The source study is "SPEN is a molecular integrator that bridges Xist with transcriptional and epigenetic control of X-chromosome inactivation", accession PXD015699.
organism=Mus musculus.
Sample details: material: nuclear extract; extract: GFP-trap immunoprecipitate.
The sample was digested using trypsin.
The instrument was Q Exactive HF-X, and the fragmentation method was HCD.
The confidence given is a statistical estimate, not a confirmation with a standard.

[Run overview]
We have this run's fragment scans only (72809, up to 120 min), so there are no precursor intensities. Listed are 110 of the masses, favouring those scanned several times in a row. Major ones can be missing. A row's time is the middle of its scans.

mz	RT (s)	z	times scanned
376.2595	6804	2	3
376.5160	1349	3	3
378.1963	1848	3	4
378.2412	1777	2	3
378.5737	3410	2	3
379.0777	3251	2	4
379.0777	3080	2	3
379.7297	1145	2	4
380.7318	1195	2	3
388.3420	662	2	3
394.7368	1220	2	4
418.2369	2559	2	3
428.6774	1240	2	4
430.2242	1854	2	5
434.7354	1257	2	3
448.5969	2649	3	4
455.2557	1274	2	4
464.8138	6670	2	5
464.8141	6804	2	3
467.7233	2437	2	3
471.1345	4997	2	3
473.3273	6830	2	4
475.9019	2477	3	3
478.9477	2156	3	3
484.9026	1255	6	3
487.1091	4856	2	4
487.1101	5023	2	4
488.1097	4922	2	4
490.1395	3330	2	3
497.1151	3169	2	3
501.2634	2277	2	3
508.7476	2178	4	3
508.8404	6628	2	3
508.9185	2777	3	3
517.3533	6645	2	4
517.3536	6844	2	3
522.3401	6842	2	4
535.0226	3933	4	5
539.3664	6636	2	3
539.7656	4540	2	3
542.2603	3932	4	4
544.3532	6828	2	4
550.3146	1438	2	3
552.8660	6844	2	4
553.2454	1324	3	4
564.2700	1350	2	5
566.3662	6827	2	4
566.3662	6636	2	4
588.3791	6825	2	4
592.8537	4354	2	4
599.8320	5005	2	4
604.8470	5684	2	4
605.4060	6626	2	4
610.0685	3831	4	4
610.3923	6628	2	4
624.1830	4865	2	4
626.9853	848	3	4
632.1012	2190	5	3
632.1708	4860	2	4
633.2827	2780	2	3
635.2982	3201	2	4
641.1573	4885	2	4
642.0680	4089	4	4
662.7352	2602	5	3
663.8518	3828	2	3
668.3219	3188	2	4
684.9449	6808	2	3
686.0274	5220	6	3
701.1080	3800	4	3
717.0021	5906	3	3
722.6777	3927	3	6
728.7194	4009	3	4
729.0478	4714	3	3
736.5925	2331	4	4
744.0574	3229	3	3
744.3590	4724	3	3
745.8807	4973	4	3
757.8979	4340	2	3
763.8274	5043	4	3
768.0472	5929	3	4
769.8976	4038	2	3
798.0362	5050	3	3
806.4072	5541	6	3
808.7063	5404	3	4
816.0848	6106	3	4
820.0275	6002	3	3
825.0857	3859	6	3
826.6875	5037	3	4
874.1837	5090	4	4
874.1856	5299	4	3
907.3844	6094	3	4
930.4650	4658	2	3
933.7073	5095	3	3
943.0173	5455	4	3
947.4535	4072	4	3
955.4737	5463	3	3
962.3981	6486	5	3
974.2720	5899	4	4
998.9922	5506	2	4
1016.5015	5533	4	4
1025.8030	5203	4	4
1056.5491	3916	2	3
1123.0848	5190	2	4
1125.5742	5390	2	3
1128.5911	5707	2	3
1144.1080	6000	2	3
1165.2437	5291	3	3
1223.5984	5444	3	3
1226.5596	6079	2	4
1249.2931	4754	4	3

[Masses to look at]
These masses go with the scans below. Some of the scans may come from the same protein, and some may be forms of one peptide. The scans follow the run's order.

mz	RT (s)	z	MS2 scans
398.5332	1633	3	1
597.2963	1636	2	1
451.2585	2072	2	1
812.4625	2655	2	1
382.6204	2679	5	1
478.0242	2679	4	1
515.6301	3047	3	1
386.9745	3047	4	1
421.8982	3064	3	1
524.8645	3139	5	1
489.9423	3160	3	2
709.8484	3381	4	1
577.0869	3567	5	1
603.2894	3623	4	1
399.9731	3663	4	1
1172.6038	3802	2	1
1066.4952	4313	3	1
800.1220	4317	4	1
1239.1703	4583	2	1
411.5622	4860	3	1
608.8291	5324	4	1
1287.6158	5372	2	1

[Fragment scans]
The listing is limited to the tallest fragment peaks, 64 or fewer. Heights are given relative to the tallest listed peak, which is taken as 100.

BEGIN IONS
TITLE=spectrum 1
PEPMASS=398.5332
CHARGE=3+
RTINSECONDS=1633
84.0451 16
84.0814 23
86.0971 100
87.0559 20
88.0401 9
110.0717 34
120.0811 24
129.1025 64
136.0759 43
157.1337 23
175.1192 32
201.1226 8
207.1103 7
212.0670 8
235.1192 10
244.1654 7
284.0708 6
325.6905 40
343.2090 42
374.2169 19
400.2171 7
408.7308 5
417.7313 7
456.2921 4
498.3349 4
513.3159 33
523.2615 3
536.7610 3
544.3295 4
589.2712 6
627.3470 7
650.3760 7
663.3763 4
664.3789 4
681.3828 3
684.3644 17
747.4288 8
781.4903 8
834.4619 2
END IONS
Assigned peaks: 86.10: imm. L/I, 87.06: a1+, 110.07: imm. H, 175.12: y1+, 212.07: b2-NH3+, 235.12: int. PH, 325.69: y6++, 343.21: y3+, 374.22: y7++, 408.73: y8-H2O++, 417.73: y8++, 456.29: y4+, 513.32: y5+, 650.38: y6+, 747.43: y7+, 834.46: y8+
Call: NNMSPHGIPAR (confidence 0.99)
Source protein: Metastasis-associated protein MTA1 (Mta1, Q8K4B0)

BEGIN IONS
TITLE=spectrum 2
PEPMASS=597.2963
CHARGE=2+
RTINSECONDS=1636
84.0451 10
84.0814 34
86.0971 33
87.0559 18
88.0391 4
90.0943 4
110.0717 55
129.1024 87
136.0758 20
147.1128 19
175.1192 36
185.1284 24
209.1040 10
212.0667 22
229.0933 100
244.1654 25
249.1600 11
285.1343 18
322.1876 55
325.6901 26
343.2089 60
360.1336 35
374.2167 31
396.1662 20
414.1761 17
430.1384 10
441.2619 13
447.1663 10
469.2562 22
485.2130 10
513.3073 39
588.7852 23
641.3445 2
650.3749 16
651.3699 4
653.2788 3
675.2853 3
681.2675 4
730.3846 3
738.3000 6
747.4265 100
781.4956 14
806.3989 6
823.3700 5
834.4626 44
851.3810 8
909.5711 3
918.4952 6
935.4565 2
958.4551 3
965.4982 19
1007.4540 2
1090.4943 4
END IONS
Same neutral mass as scan 1, in a different charge state and at about the same time. Shared peaks include scan 1's y1+, y3+, y6+, y6++, y7+, y7++ and y8+.
Assigned peaks: 86.10: imm. L/I, 87.06: a1+, 110.07: imm. H, 175.12: y1+, 212.07: b2-NH3+, 229.09: b2+, 325.69: y6++, 343.21: y3+, 360.13: b3+, 374.22: y7++, 430.14: b4-NH3+, 447.17: b4+, 588.79: precursor-NH3++, 650.37: y6+, 738.30: b7+, 747.43: y7+, 834.46: y8+, 851.38: b8+, 965.50: y9+
Call: NNMSPHGIPAR (confidence 0.99)
Source protein: Metastasis-associated protein MTA1 (Mta1, Q8K4B0)

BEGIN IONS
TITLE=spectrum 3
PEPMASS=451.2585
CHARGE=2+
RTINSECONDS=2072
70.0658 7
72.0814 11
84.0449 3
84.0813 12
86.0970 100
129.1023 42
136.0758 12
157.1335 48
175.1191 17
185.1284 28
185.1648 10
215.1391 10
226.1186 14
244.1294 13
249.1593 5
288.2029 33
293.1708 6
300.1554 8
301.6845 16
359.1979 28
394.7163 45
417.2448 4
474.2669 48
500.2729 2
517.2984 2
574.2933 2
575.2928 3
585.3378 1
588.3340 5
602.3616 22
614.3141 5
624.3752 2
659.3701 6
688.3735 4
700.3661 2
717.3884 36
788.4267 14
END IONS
Assigned peaks: 84.04: imm. E-H2O, 84.08: imm. K-NH3, 86.10: imm. L/I, 157.13: a2+, 175.12: y1+, 185.13: b2+, 244.13: int. DK, 288.20: y2+, 293.17: y5-NH3++, 300.16: b3+, 301.68: y5++, 359.20: y6++, 394.72: y7++, 417.24: y3+, 474.27: y4+, 585.34: y5-NH3+, 602.36: y5+, 614.31: b6+, 700.37: y6-NH3+, 717.39: y6+, 788.43: y7+
Call: LADKGEIR (confidence 0.99)
Source protein: Metastasis-associated protein MTA1 (Mta1, Q8K4B0) (or a close relative)

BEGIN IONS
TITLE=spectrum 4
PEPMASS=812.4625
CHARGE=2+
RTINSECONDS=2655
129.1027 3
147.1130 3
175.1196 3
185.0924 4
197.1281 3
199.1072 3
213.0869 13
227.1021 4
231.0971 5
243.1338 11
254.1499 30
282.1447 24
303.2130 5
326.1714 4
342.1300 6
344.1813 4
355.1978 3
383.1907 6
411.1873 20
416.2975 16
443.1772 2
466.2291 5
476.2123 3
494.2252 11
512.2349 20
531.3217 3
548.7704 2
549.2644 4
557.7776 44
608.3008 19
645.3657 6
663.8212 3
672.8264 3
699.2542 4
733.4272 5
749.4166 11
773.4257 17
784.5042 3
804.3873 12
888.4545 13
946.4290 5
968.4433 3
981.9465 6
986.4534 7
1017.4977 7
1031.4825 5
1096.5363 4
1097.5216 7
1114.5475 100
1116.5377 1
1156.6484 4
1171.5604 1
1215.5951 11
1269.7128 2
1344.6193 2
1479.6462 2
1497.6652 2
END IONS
Assigned peaks: 175.12: y1+, 303.21: y2+, 355.20: b4+, 733.43: y14++, 784.50: y7+, 1156.65: y11+, 1269.71: y12+
Call: SAPVINNGSPTILGKR (confidence 0.90)
Source protein: Metastasis-associated protein MTA1 (Mta1, Q8K4B0)

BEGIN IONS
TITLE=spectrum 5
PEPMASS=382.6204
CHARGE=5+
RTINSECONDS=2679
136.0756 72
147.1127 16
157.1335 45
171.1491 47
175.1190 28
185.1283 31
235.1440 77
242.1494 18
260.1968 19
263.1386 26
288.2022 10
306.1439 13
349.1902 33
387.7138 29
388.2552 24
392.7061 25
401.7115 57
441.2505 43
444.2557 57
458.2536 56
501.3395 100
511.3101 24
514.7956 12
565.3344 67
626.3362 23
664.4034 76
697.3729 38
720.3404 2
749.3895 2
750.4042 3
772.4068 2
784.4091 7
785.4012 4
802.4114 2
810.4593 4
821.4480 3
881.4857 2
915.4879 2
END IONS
Assigned peaks: 175.12: y1+, 349.19: y6++, 392.71: b7-H2O++, 401.71: b7++, 441.25: y8++, 458.25: b8++, 511.31: y4+, 514.80: b9++, 626.34: y5+, 697.37: y6+, 784.41: b7-H2O+, 802.41: b7+, 810.46: y7+, 881.49: y8+
Call: RRDISSSLIALADKHAR (confidence 0.99)
Source protein: a variant or close relative of Metastasis-associated protein MTA1 (Mta1, Q8K4B0)

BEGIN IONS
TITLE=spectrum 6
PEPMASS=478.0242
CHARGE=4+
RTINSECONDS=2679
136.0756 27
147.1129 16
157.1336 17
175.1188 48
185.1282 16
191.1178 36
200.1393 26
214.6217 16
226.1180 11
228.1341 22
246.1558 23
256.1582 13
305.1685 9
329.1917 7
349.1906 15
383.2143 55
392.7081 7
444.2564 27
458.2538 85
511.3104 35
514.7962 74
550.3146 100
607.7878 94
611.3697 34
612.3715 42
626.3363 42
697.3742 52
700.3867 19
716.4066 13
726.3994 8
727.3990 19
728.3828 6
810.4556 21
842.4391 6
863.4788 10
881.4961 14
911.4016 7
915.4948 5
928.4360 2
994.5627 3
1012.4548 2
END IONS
Same neutral mass as scan 5, at another charge and at about the same time. Recurring here: scan 5's b9++, y1+, y4+, y5+, y6+, y6++, y7+ and y8+.
Assigned peaks: 157.13: int. IA-CO, 175.12: y1+, 185.13: int. IA, 214.62: b3++, 246.16: y2+, 256.16: y4++, 349.19: y6++, 383.21: y3+, 392.71: b7-H2O++, 458.25: b8++, 511.31: y4+, 514.80: b9++, 550.31: b10++, 626.34: y5+, 697.37: y6+, 810.46: y7+, 863.48: y8-H2O+, 881.50: y8+, 915.49: b8+
Call: RRDISSSLIALADKHAR (confidence 0.99)
Source protein: a variant or close relative of Metastasis-associated protein MTA1 (Mta1, Q8K4B0)

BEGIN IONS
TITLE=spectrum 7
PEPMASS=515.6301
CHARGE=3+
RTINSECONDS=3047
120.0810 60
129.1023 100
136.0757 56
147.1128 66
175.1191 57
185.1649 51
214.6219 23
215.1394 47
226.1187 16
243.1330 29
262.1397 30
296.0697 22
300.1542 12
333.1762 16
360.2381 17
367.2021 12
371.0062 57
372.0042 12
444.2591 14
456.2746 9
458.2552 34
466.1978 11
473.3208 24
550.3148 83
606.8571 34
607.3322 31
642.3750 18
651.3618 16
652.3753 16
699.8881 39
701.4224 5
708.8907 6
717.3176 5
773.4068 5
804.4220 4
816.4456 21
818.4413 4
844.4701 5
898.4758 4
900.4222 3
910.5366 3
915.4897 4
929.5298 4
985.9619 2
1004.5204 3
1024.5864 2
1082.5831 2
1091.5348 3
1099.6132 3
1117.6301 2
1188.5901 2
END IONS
Against scan 5, this peptide measures about 364.20 Da lighter. Shared peaks include scan 5's b8++. Moved by the same mass: scan 5's y4+ to 147.11 (y1+ here), y5+ to 262.14 (y2+ here), y6+ to 333.18 (y3+ here).
Assigned peaks: 129.10: y1-H2O+, 147.11: y1+, 214.62: b3++, 262.14: y2+, 300.15: int. LAD, 333.18: y3+, 458.26: b8++, 550.31: b10++, 606.86: b11++, 642.38: b12++, 699.89: b13++, 898.48: b8-NH3+, 1099.61: b10+
Call: RRDISSSLIALADK (confidence 0.90)
Source protein: Metastasis-associated protein MTA1 (Mta1, Q8K4B0)

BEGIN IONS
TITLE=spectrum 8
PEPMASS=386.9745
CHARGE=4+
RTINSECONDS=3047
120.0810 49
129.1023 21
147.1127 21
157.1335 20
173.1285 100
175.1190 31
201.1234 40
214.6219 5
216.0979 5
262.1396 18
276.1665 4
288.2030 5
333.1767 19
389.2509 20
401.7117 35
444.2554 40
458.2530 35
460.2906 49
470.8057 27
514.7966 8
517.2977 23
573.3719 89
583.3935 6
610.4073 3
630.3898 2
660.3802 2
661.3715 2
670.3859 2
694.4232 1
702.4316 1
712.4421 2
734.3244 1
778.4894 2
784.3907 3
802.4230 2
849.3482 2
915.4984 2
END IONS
Same neutral mass as scan 7, at another charge and at about the same time. The peaks in common include scan 7's b3++, b8++, y1+, y2+ and y3+.
Assigned peaks: 129.10: y1-H2O+, 147.11: y1+, 214.62: b3++, 262.14: y2+, 333.18: y3+, 401.71: b7++, 458.25: b8++, 514.80: b9++, 517.30: y5+, 802.42: b7+, 915.50: b8+
Call: RRDISSSLIALADK (confidence 0.99)
Source protein: Metastasis-associated protein MTA1 (Mta1, Q8K4B0)

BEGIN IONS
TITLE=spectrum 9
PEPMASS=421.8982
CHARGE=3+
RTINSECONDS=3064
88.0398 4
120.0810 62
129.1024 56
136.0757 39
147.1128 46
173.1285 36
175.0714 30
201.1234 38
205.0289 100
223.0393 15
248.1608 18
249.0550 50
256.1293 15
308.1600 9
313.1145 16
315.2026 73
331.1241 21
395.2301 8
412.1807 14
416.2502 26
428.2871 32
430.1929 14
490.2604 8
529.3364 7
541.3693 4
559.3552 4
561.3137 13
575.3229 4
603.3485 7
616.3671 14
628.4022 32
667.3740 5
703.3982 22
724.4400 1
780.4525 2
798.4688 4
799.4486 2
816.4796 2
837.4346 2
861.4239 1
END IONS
Assigned peaks: 129.10: y1-H2O+, 147.11: y1+, 175.07: b2+, 201.12: y2-NH3+, 315.20: y3+, 331.12: b4-H2O+, 416.25: y4+, 430.19: b5-H2O+, 529.34: y5+, 616.37: y6+, 703.40: y7+, 798.47: y8-H2O+, 799.45: y8-NH3+, 816.48: y8+
Call: SSSSVLSSLTPAK (confidence 0.99)
Source protein: Metastasis-associated protein MTA1 (Mta1, Q8K4B0)

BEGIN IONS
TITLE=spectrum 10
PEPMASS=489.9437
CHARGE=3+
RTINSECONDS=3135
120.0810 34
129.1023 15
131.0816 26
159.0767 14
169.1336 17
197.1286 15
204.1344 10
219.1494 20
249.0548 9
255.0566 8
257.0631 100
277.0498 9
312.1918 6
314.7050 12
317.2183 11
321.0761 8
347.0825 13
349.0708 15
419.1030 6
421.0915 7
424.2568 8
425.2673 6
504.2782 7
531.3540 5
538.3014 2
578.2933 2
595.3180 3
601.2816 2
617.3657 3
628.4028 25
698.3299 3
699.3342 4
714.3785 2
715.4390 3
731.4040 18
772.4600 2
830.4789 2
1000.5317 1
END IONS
Assigned peaks: 129.10: y1-H2O+, 131.08: a2+, 159.08: b2+, 204.13: y2+, 312.19: int. PTI, 314.71: y6++, 317.22: y3+, 424.26: int. PVIN, 531.35: y5+, 538.30: int. PVINN, 595.32: int. PVINNG, 628.40: y6+, 715.44: y7+, 772.46: y8+
Call: SAPVINNGSPTILGK (confidence 0.99)
Source protein: Metastasis-associated protein MTA1 (Mta1, Q8K4B0)

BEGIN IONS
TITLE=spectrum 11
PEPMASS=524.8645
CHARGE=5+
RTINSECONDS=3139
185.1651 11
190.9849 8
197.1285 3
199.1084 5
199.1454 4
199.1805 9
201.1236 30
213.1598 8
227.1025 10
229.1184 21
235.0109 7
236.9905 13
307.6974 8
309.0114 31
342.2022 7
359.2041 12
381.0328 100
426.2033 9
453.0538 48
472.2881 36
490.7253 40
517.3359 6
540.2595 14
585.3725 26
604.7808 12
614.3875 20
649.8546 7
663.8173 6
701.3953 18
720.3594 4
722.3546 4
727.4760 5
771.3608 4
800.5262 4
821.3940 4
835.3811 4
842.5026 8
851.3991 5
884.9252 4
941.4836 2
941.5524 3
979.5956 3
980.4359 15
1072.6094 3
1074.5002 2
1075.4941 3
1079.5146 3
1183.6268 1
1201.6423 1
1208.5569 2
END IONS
Assigned peaks: 307.70: y5++, 426.20: b7++, 490.73: b8++, 517.34: y4+, 540.26: b9++, 604.78: b10++, 614.39: y5+, 649.85: y11++, 722.35: b6+, 727.48: y6+, 842.50: y7+, 851.40: b7+, 980.44: b8+, 1072.61: y9+, 1079.51: b9+, 1183.63: y10-H2O+, 1201.64: y10+, 1208.56: b10+
Call: HAREVEEEVENPEMVDLPEKLK (confidence 0.99)
Source protein: a variant or close relative of Metastasis-associated protein MTA1 (Mta1, Q8K4B0)

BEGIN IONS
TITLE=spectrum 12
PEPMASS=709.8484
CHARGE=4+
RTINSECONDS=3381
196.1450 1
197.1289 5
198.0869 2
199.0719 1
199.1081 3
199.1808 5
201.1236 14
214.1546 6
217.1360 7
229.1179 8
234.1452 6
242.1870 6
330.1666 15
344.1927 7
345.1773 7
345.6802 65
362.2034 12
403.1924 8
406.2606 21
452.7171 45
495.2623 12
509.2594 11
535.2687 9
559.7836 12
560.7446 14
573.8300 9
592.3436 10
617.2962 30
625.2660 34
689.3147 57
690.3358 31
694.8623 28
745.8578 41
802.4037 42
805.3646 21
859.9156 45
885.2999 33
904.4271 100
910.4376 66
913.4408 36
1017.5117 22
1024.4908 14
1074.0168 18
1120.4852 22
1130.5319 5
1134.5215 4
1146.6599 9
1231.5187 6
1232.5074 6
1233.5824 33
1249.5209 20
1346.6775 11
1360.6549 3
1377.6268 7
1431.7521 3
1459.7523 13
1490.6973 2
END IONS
Assigned peaks: 201.12: int. DI-CO, 229.12: int. DI, 234.15: y2+, 242.19: int. LK, 330.17: int. DIT, 344.19: y3-H2O+, 345.18: y3-NH3+, 345.68: y6++, 362.20: y3+, 403.19: y7++, 452.72: b8++, 509.26: b9++, 535.27: y14+++, 559.78: b10++, 560.74: y10++, 617.30: b11++, 625.27: y11++, 689.31: y12++, 745.86: y13++, 802.40: y14++, 859.92: y15++, 904.43: b8+, 910.44: y16++, 1017.51: b9+, 1024.49: y18++, 1074.02: b19++, 1120.49: y10+, 1231.52: y11-H2O+, 1232.51: y11-NH3+, 1233.58: b11+, 1249.52: y11+, 1346.68: b12+, 1377.63: y12+, 1431.75: a13+, 1459.75: b13+, 1490.70: y13+
Call: VGNRYQADITDLLKEGEEDGRDQSK (confidence 0.99)
Source protein: Metastasis-associated protein MTA1 (Mta1, Q8K4B0)

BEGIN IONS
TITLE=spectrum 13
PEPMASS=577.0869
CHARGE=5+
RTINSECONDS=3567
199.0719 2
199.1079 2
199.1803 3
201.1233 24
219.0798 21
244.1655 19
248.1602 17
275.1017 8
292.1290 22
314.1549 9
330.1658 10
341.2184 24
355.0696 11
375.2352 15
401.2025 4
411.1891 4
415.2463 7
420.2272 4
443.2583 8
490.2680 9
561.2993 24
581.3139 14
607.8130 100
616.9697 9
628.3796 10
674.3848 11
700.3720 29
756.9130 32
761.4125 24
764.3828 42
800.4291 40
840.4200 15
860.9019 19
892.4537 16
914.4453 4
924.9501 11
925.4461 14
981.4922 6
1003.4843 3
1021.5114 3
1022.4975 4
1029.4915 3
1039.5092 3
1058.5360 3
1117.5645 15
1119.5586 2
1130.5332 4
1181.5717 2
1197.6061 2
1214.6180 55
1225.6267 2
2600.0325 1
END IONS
Assigned peaks: 248.16: y2+, 275.10: b2-NH3+, 292.13: b2+, 330.17: int. DIT, 401.20: int. ADIT, 581.31: b10++, 616.97: y16+++, 764.38: y20+++, 840.42: y22+++, 860.90: b15++, 924.95: y16++, 925.45: y16++ isotope, 981.49: y17++
Call: YQADITDLLKEGEEDGRDQSKLETK (confidence 0.90)
Source protein: Metastasis-associated protein MTA1 (Mta1, Q8K4B0)

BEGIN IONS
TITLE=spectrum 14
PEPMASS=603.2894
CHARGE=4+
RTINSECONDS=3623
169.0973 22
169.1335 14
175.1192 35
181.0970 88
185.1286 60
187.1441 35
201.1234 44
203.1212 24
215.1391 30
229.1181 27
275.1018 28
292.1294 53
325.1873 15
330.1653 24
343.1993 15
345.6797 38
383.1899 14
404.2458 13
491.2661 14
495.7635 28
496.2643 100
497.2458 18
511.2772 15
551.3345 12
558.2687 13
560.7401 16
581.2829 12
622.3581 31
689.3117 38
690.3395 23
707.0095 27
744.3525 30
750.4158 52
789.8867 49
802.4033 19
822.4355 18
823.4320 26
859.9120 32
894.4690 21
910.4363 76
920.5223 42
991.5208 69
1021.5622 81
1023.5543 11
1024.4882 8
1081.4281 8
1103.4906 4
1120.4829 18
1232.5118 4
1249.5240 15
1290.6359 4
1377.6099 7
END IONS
Against scan 12, the neutral mass is about 426.24 Da lighter. Shared peaks include scan 12's y10++, y11+, y12+, y12++, y14++, y15++, y16++ and y18++.
Assigned peaks: 275.10: b2-NH3+, 292.13: b2+, 330.17: int. DIT, 345.68: y6++, 560.74: y10++, 689.31: y12++, 690.34: y6+, 707.01: y19+++, 802.40: y14++, 859.91: y15++, 910.44: y16++, 1024.49: y18++, 1120.48: y10+, 1232.51: y11-NH3+, 1249.52: y11+, 1290.64: b11+, 1377.61: y12+
Call: YQADITDLLKEGEEDGRDQSK (confidence 0.90)
Source protein: Metastasis-associated protein MTA1 (Mta1, Q8K4B0)

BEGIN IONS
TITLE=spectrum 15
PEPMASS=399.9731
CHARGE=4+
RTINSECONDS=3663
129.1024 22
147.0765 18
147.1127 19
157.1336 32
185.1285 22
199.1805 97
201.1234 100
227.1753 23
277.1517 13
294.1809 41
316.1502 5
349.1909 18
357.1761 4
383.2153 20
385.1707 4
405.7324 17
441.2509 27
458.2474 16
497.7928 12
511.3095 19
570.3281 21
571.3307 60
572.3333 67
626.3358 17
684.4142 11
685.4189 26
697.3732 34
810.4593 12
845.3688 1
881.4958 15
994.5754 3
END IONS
Compared with scan 5, the neutral mass is about 312.20 Da lighter. Shared peaks include scan 5's y4+, y5+, y6+, y6++, y7+, y8+ and y8++.
Assigned peaks: 201.12: a2+, 316.15: b3+, 349.19: y6++, 383.22: y3+, 385.17: b4-H2O+, 405.73: y7++, 441.25: y8++, 497.79: y9++, 511.31: y4+, 626.34: y5+, 697.37: y6+, 810.46: y7+, 881.50: y8+, 994.58: y9+
Call: DISSSLIALADKHAR (confidence 0.99)
Source protein: a variant or close relative of Metastasis-associated protein MTA1 (Mta1, Q8K4B0)

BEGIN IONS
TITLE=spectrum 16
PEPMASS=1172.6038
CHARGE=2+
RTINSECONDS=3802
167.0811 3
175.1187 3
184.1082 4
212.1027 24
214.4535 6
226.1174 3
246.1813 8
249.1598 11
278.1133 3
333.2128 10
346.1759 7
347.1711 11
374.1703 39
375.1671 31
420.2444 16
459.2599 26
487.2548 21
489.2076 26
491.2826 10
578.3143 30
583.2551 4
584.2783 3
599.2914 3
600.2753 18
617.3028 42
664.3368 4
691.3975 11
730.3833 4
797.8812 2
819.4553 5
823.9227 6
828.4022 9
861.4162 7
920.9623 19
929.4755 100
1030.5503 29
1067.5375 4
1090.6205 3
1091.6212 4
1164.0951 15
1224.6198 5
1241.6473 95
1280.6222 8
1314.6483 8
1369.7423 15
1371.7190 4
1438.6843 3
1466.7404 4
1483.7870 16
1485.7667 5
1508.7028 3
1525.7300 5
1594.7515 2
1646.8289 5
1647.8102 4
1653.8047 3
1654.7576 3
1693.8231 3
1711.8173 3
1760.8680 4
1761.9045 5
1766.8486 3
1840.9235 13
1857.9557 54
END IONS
Assigned peaks: 184.11: int. PN-CO, 212.10: int. PN, 246.18: y2+, 278.11: int. NY, 333.21: y3+, 346.18: a3+, 374.17: b3+, 375.17: int. PNY, 420.24: y4+, 459.26: a4+, 487.25: b4+, 489.21: int. PNYN, 491.28: y5+, 578.31: y6+, 617.30: int. PNYNK, 664.34: int. PNPNQI, 691.40: y7+, 819.46: y8+, 823.92: y15++, 861.42: b7+, 920.96: y17-NH3++, 929.48: y17++, 1030.55: y10+, 1164.10: precursor-NH3++, 1224.62: y12-NH3+, 1241.65: y12+, 1314.65: b11+, 1369.74: y13+, 1483.79: y14+, 1508.70: b13-NH3+, 1525.73: b13+, 1653.80: b14+, 1840.92: y17-NH3+, 1857.96: y17+
Call: (-17.03)-QVYIPNYNKPNPNQISASSVK (confidence 0.99)
Source protein: Metastasis-associated protein MTA1 (Mta1, Q8K4B0)

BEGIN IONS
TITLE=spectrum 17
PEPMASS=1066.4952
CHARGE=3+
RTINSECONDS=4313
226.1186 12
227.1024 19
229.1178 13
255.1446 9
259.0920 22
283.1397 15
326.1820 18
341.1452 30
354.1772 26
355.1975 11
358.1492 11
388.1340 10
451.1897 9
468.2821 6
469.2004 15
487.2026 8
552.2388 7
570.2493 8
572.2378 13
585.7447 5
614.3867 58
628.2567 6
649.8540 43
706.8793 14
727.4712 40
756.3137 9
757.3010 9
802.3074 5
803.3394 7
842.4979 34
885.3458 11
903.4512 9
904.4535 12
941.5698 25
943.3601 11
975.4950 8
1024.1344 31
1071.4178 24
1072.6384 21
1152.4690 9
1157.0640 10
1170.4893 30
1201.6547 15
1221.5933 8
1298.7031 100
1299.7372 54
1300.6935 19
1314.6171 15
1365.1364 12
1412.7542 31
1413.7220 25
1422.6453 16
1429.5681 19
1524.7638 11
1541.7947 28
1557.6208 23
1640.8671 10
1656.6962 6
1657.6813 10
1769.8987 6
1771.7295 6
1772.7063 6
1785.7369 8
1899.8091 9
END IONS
Assigned peaks: 226.12: b3+, 227.10: int. PE, 229.12: int. EV, 255.14: a4+, 259.09: int. EE, 283.14: b4+, 326.18: a5+, 341.15: int. ENP, 354.18: b5+, 355.20: int. PEK, 388.13: int. EEE, 451.19: b6-H2O+, 468.28: int. LPEK, 469.20: b6+, 487.20: int. EVEE, 552.24: b7-H2O+, 570.25: b7+, 572.24: int. PEMVD, 614.39: y5+, 649.85: y11++, 706.88: y12++, 727.47: y6+, 756.31: b9+, 842.50: y7+, 885.35: b10+, 941.57: y8+, 1071.42: b12+, 1152.47: b13-H2O+, 1157.06: y20++, 1170.49: b13+, 1201.65: y10+, 1221.59: y21++, 1298.70: y11+, 1314.62: y23++, 1365.14: y24++, 1412.75: y12+, 1422.65: y25++, 1524.76: y13-NH3+, 1541.79: y13+, 1557.62: b16+, 1640.87: y14+, 1656.70: b17+, 1769.90: y15+, 1785.74: b18+, 1899.81: b19+
Call: AGPGADTGEEGEVEEEVENPEMVDLPEKLK (confidence 0.99)
Source protein: Metastasis-associated protein MTA1 (Mta1, Q8K4B0)

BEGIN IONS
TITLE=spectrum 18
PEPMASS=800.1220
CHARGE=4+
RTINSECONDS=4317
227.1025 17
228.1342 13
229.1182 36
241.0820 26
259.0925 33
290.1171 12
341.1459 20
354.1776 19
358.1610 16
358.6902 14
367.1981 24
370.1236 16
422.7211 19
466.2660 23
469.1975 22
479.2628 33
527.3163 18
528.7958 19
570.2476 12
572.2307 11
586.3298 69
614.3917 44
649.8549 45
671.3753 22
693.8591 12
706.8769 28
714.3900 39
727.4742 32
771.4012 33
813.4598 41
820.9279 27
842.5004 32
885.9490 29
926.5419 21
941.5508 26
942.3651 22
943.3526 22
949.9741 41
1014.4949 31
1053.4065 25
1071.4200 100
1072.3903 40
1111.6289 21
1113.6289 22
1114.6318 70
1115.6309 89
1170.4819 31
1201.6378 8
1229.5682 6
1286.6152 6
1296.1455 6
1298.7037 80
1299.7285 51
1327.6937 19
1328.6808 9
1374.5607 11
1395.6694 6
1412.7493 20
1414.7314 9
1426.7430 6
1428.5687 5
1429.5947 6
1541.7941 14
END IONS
The same neutral mass as scan 17, in a different charge state and at about the same time. Shared peaks include scan 17's y7+, y8+, y10+, y11+, y11++, y12+, y12++ and y13+.
Assigned peaks: 227.10: int. PE, 229.12: int. EV, 241.08: int. EE-H2O, 259.09: int. EE, 341.15: int. ENP, 354.18: b5+, 358.16: int. EVE, 469.20: b6+, 570.25: b7+, 614.39: y5+, 649.85: y11++, 706.88: y12++, 727.47: y6+, 771.40: y13++, 820.93: y14++, 842.50: y7+, 941.55: y8+, 942.37: b11+, 949.97: y16++, 1014.49: y17++, 1053.41: b12-H2O+, 1071.42: b12+, 1170.48: b13+, 1201.64: y10+, 1298.70: y11+, 1412.75: y12+, 1428.57: b15+, 1541.79: y13+
Call: AGPGADTGEEGEVEEEVENPEMVDLPEKLK (confidence 0.99)
Source protein: Metastasis-associated protein MTA1 (Mta1, Q8K4B0)

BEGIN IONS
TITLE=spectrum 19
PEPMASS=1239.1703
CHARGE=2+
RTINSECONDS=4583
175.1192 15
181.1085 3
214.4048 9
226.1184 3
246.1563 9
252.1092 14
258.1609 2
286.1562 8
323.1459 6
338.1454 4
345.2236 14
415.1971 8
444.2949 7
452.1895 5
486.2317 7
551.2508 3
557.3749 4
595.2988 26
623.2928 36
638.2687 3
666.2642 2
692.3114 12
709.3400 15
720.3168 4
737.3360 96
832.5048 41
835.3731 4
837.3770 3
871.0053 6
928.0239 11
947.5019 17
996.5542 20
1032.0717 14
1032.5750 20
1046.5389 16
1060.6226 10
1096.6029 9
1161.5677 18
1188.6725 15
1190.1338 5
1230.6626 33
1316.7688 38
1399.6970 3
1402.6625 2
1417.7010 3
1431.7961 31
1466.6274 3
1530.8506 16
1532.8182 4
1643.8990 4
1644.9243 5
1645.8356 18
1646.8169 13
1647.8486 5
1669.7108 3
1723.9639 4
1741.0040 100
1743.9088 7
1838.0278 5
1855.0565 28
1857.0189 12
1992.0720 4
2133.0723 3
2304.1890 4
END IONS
Assigned peaks: 175.12: y1+, 246.16: y2+, 252.11: int. HN, 258.16: a2+, 286.16: b2+, 323.15: int. AHN, 338.15: int. EAH, 345.22: y3+, 415.20: b3+, 444.29: y4+, 452.19: int. EAHN, 486.23: b4+, 557.37: y5+, 595.30: a5+, 623.29: b5+, 709.34: a6+, 720.32: b6-NH3+, 737.34: b6+, 832.50: y7+, 871.01: y15++, 928.02: y16++, 996.55: y17++, 1032.07: y18++, 1032.58: y18++ isotope, 1046.54: b9+, 1060.62: y9+, 1096.60: y19++, 1161.57: b10+, 1188.67: y10+, 1230.66: precursor-NH3++, 1316.77: y11+, 1399.70: b12-H2O+, 1431.80: y12+, 1530.85: y13+, 1645.84: b14+, 1723.96: y15-NH3+, 1741.00: y15+, 1838.03: y16-NH3+, 1855.06: y16+
Call: VWEAHNPLVDKQIDQFLVVAR (confidence 0.99)
Source protein: Metastasis-associated protein MTA1 (Mta1, Q8K4B0)

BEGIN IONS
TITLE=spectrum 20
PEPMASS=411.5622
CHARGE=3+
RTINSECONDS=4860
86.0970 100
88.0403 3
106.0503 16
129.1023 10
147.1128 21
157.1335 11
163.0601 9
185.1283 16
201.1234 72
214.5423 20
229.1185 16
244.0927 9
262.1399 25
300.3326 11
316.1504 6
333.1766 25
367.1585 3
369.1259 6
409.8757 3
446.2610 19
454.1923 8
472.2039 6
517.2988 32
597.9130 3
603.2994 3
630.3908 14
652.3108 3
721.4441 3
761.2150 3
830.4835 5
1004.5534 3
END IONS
Against scan 7, the neutral mass is about 312.20 Da lighter. The peaks in common include that scan's y1+, y2+ and y3+.
Assigned peaks: 86.10: imm. L/I, 88.04: a1+, 129.10: y1-H2O+, 147.11: y1+, 157.13: int. IA-CO, 185.13: int. IA, 201.12: a2+, 229.12: b2+, 262.14: y2+, 316.15: b3+, 333.18: y3+, 446.26: y4+, 472.20: b5-H2O+, 517.30: y5+, 603.30: b6+, 1004.55: y10+
Call: DISSSLIALADK (confidence 0.99)
Source protein: Metastasis-associated protein MTA1 (Mta1, Q8K4B0)

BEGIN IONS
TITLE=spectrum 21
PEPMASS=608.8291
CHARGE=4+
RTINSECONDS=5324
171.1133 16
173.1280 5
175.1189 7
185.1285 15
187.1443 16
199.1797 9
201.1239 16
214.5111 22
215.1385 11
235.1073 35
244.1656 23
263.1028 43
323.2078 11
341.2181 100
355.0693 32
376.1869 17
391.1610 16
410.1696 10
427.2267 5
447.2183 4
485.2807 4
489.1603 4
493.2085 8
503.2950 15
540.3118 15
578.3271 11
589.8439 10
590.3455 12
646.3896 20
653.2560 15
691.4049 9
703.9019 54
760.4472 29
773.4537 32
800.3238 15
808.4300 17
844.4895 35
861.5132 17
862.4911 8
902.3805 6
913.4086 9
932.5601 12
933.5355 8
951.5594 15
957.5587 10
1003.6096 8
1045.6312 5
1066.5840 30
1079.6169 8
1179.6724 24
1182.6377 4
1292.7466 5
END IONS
Assigned peaks: 171.11: y3++, 235.11: a2+, 244.17: y2+, 263.10: b2+, 323.21: y3-H2O+, 341.22: y3+, 376.19: int. DFL, 391.16: b3+, 410.17: int. FDF, 540.31: y9++, 589.84: y10++, 590.35: y10++ isotope, 646.39: y11++, 653.26: b5+, 703.90: y12++, 760.45: y13++, 800.32: b6+, 913.41: b7+, 1079.62: y9+
Call: FDQFDFLIDIVPRDELKPPK (confidence 0.99)
Source protein: Nuclear transcription factor Y subunit gamma (Nfyc, P70353)

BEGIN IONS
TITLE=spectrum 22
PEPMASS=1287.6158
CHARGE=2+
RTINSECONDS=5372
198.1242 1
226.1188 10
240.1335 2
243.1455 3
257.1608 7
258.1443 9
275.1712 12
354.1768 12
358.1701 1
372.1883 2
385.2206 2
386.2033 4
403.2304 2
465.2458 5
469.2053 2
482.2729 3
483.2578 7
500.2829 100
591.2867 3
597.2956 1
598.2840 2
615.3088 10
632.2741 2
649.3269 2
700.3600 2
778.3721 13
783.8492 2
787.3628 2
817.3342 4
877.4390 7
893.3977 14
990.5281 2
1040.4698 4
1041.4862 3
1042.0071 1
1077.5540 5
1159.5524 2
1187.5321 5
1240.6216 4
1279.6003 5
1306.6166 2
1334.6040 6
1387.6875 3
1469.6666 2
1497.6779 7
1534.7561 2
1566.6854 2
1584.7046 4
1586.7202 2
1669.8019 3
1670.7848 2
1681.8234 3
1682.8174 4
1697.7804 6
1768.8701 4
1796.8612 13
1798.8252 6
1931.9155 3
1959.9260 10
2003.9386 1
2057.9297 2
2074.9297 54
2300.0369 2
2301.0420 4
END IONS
Assigned peaks: 198.12: int. PQ-CO, 226.12: int. PQ, 257.16: y2-H2O+, 258.14: y2-NH3+, 275.17: y2+, 354.18: int. PQQ, 385.22: y3-H2O+, 386.20: y3-NH3+, 403.23: y3+, 469.21: int. DPQQ, 482.27: y4-H2O+, 483.26: y4-NH3+, 500.28: y4+, 597.30: y5-H2O+, 598.28: y5-NH3+, 615.31: y5+, 649.33: b5+, 778.37: b6+, 783.85: b12-H2O++, 877.44: y7+, 893.40: b7+, 990.53: y8+, 1040.47: b8+, 1041.49: y16++, 1077.55: y9+, 1187.53: b9+, 1240.62: y10+, 1306.62: a10+, 1334.60: b10+, 1387.69: y11+, 1469.67: a11+, 1497.68: b11+, 1534.76: y12+, 1566.69: b12-H2O+, 1584.70: b12+, 1681.82: y13+, 1682.82: y13+ isotope, 1697.78: b13+, 1796.86: b14+, 1931.92: a15+, 1959.93: b15+, 2057.93: b16-NH3+, 2074.93: b16+, 2300.04: b18+, 2301.04: b18+ isotope
Call: SYLEREDFFFYSLVYDPQQK (confidence 0.99)
Source protein: Metastasis-associated protein MTA1 (Mta1, Q8K4B0)

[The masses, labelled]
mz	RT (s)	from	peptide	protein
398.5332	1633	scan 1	NNMSPHGIPAR	Mta1
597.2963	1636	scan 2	NNMSPHGIPAR	Mta1
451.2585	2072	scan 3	LADKGEIR	Mta1 (or a close relative)
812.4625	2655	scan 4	SAPVINNGSPTILGKR	Mta1
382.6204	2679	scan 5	RRDISSSLIALADKHAR	a variant or close relative of Mta1
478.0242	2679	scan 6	RRDISSSLIALADKHAR	a variant or close relative of Mta1
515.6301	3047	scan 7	RRDISSSLIALADK	Mta1
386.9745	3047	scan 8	RRDISSSLIALADK	Mta1
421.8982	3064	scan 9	SSSSVLSSLTPAK	Mta1
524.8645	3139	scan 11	HAREVEEEVENPEMVDLPEKLK	a variant or close relative of Mta1
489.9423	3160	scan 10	SAPVINNGSPTILGK	Mta1
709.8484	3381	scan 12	VGNRYQADITDLLKEGEEDGRDQSK	Mta1
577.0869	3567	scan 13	YQADITDLLKEGEEDGRDQSKLETK	Mta1
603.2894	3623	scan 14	YQADITDLLKEGEEDGRDQSK	Mta1
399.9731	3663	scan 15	DISSSLIALADKHAR	a variant or close relative of Mta1
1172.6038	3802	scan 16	(-17.03)-QVYIPNYNKPNPNQISASSVK	Mta1
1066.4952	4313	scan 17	AGPGADTGEEGEVEEEVENPEMVDLPEKLK	Mta1
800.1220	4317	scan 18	AGPGADTGEEGEVEEEVENPEMVDLPEKLK	Mta1
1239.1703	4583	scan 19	VWEAHNPLVDKQIDQFLVVAR	Mta1
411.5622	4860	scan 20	DISSSLIALADK	Mta1
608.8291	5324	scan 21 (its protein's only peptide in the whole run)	FDQFDFLIDIVPRDELKPPK	Nfyc (rests on one peptide)
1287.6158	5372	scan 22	SYLEREDFFFYSLVYDPQQK	Mta1

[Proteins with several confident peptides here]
- Scans 1, 2, 3, 4, 5, 6, 7, 8, 9, 10, 11, 12, 13, 14, 15, 16, 17, 18, 19, 20 and 22: 17 peptides of Metastasis-associated protein MTA1 (Mta1, Q8K4B0) or of its close relatives.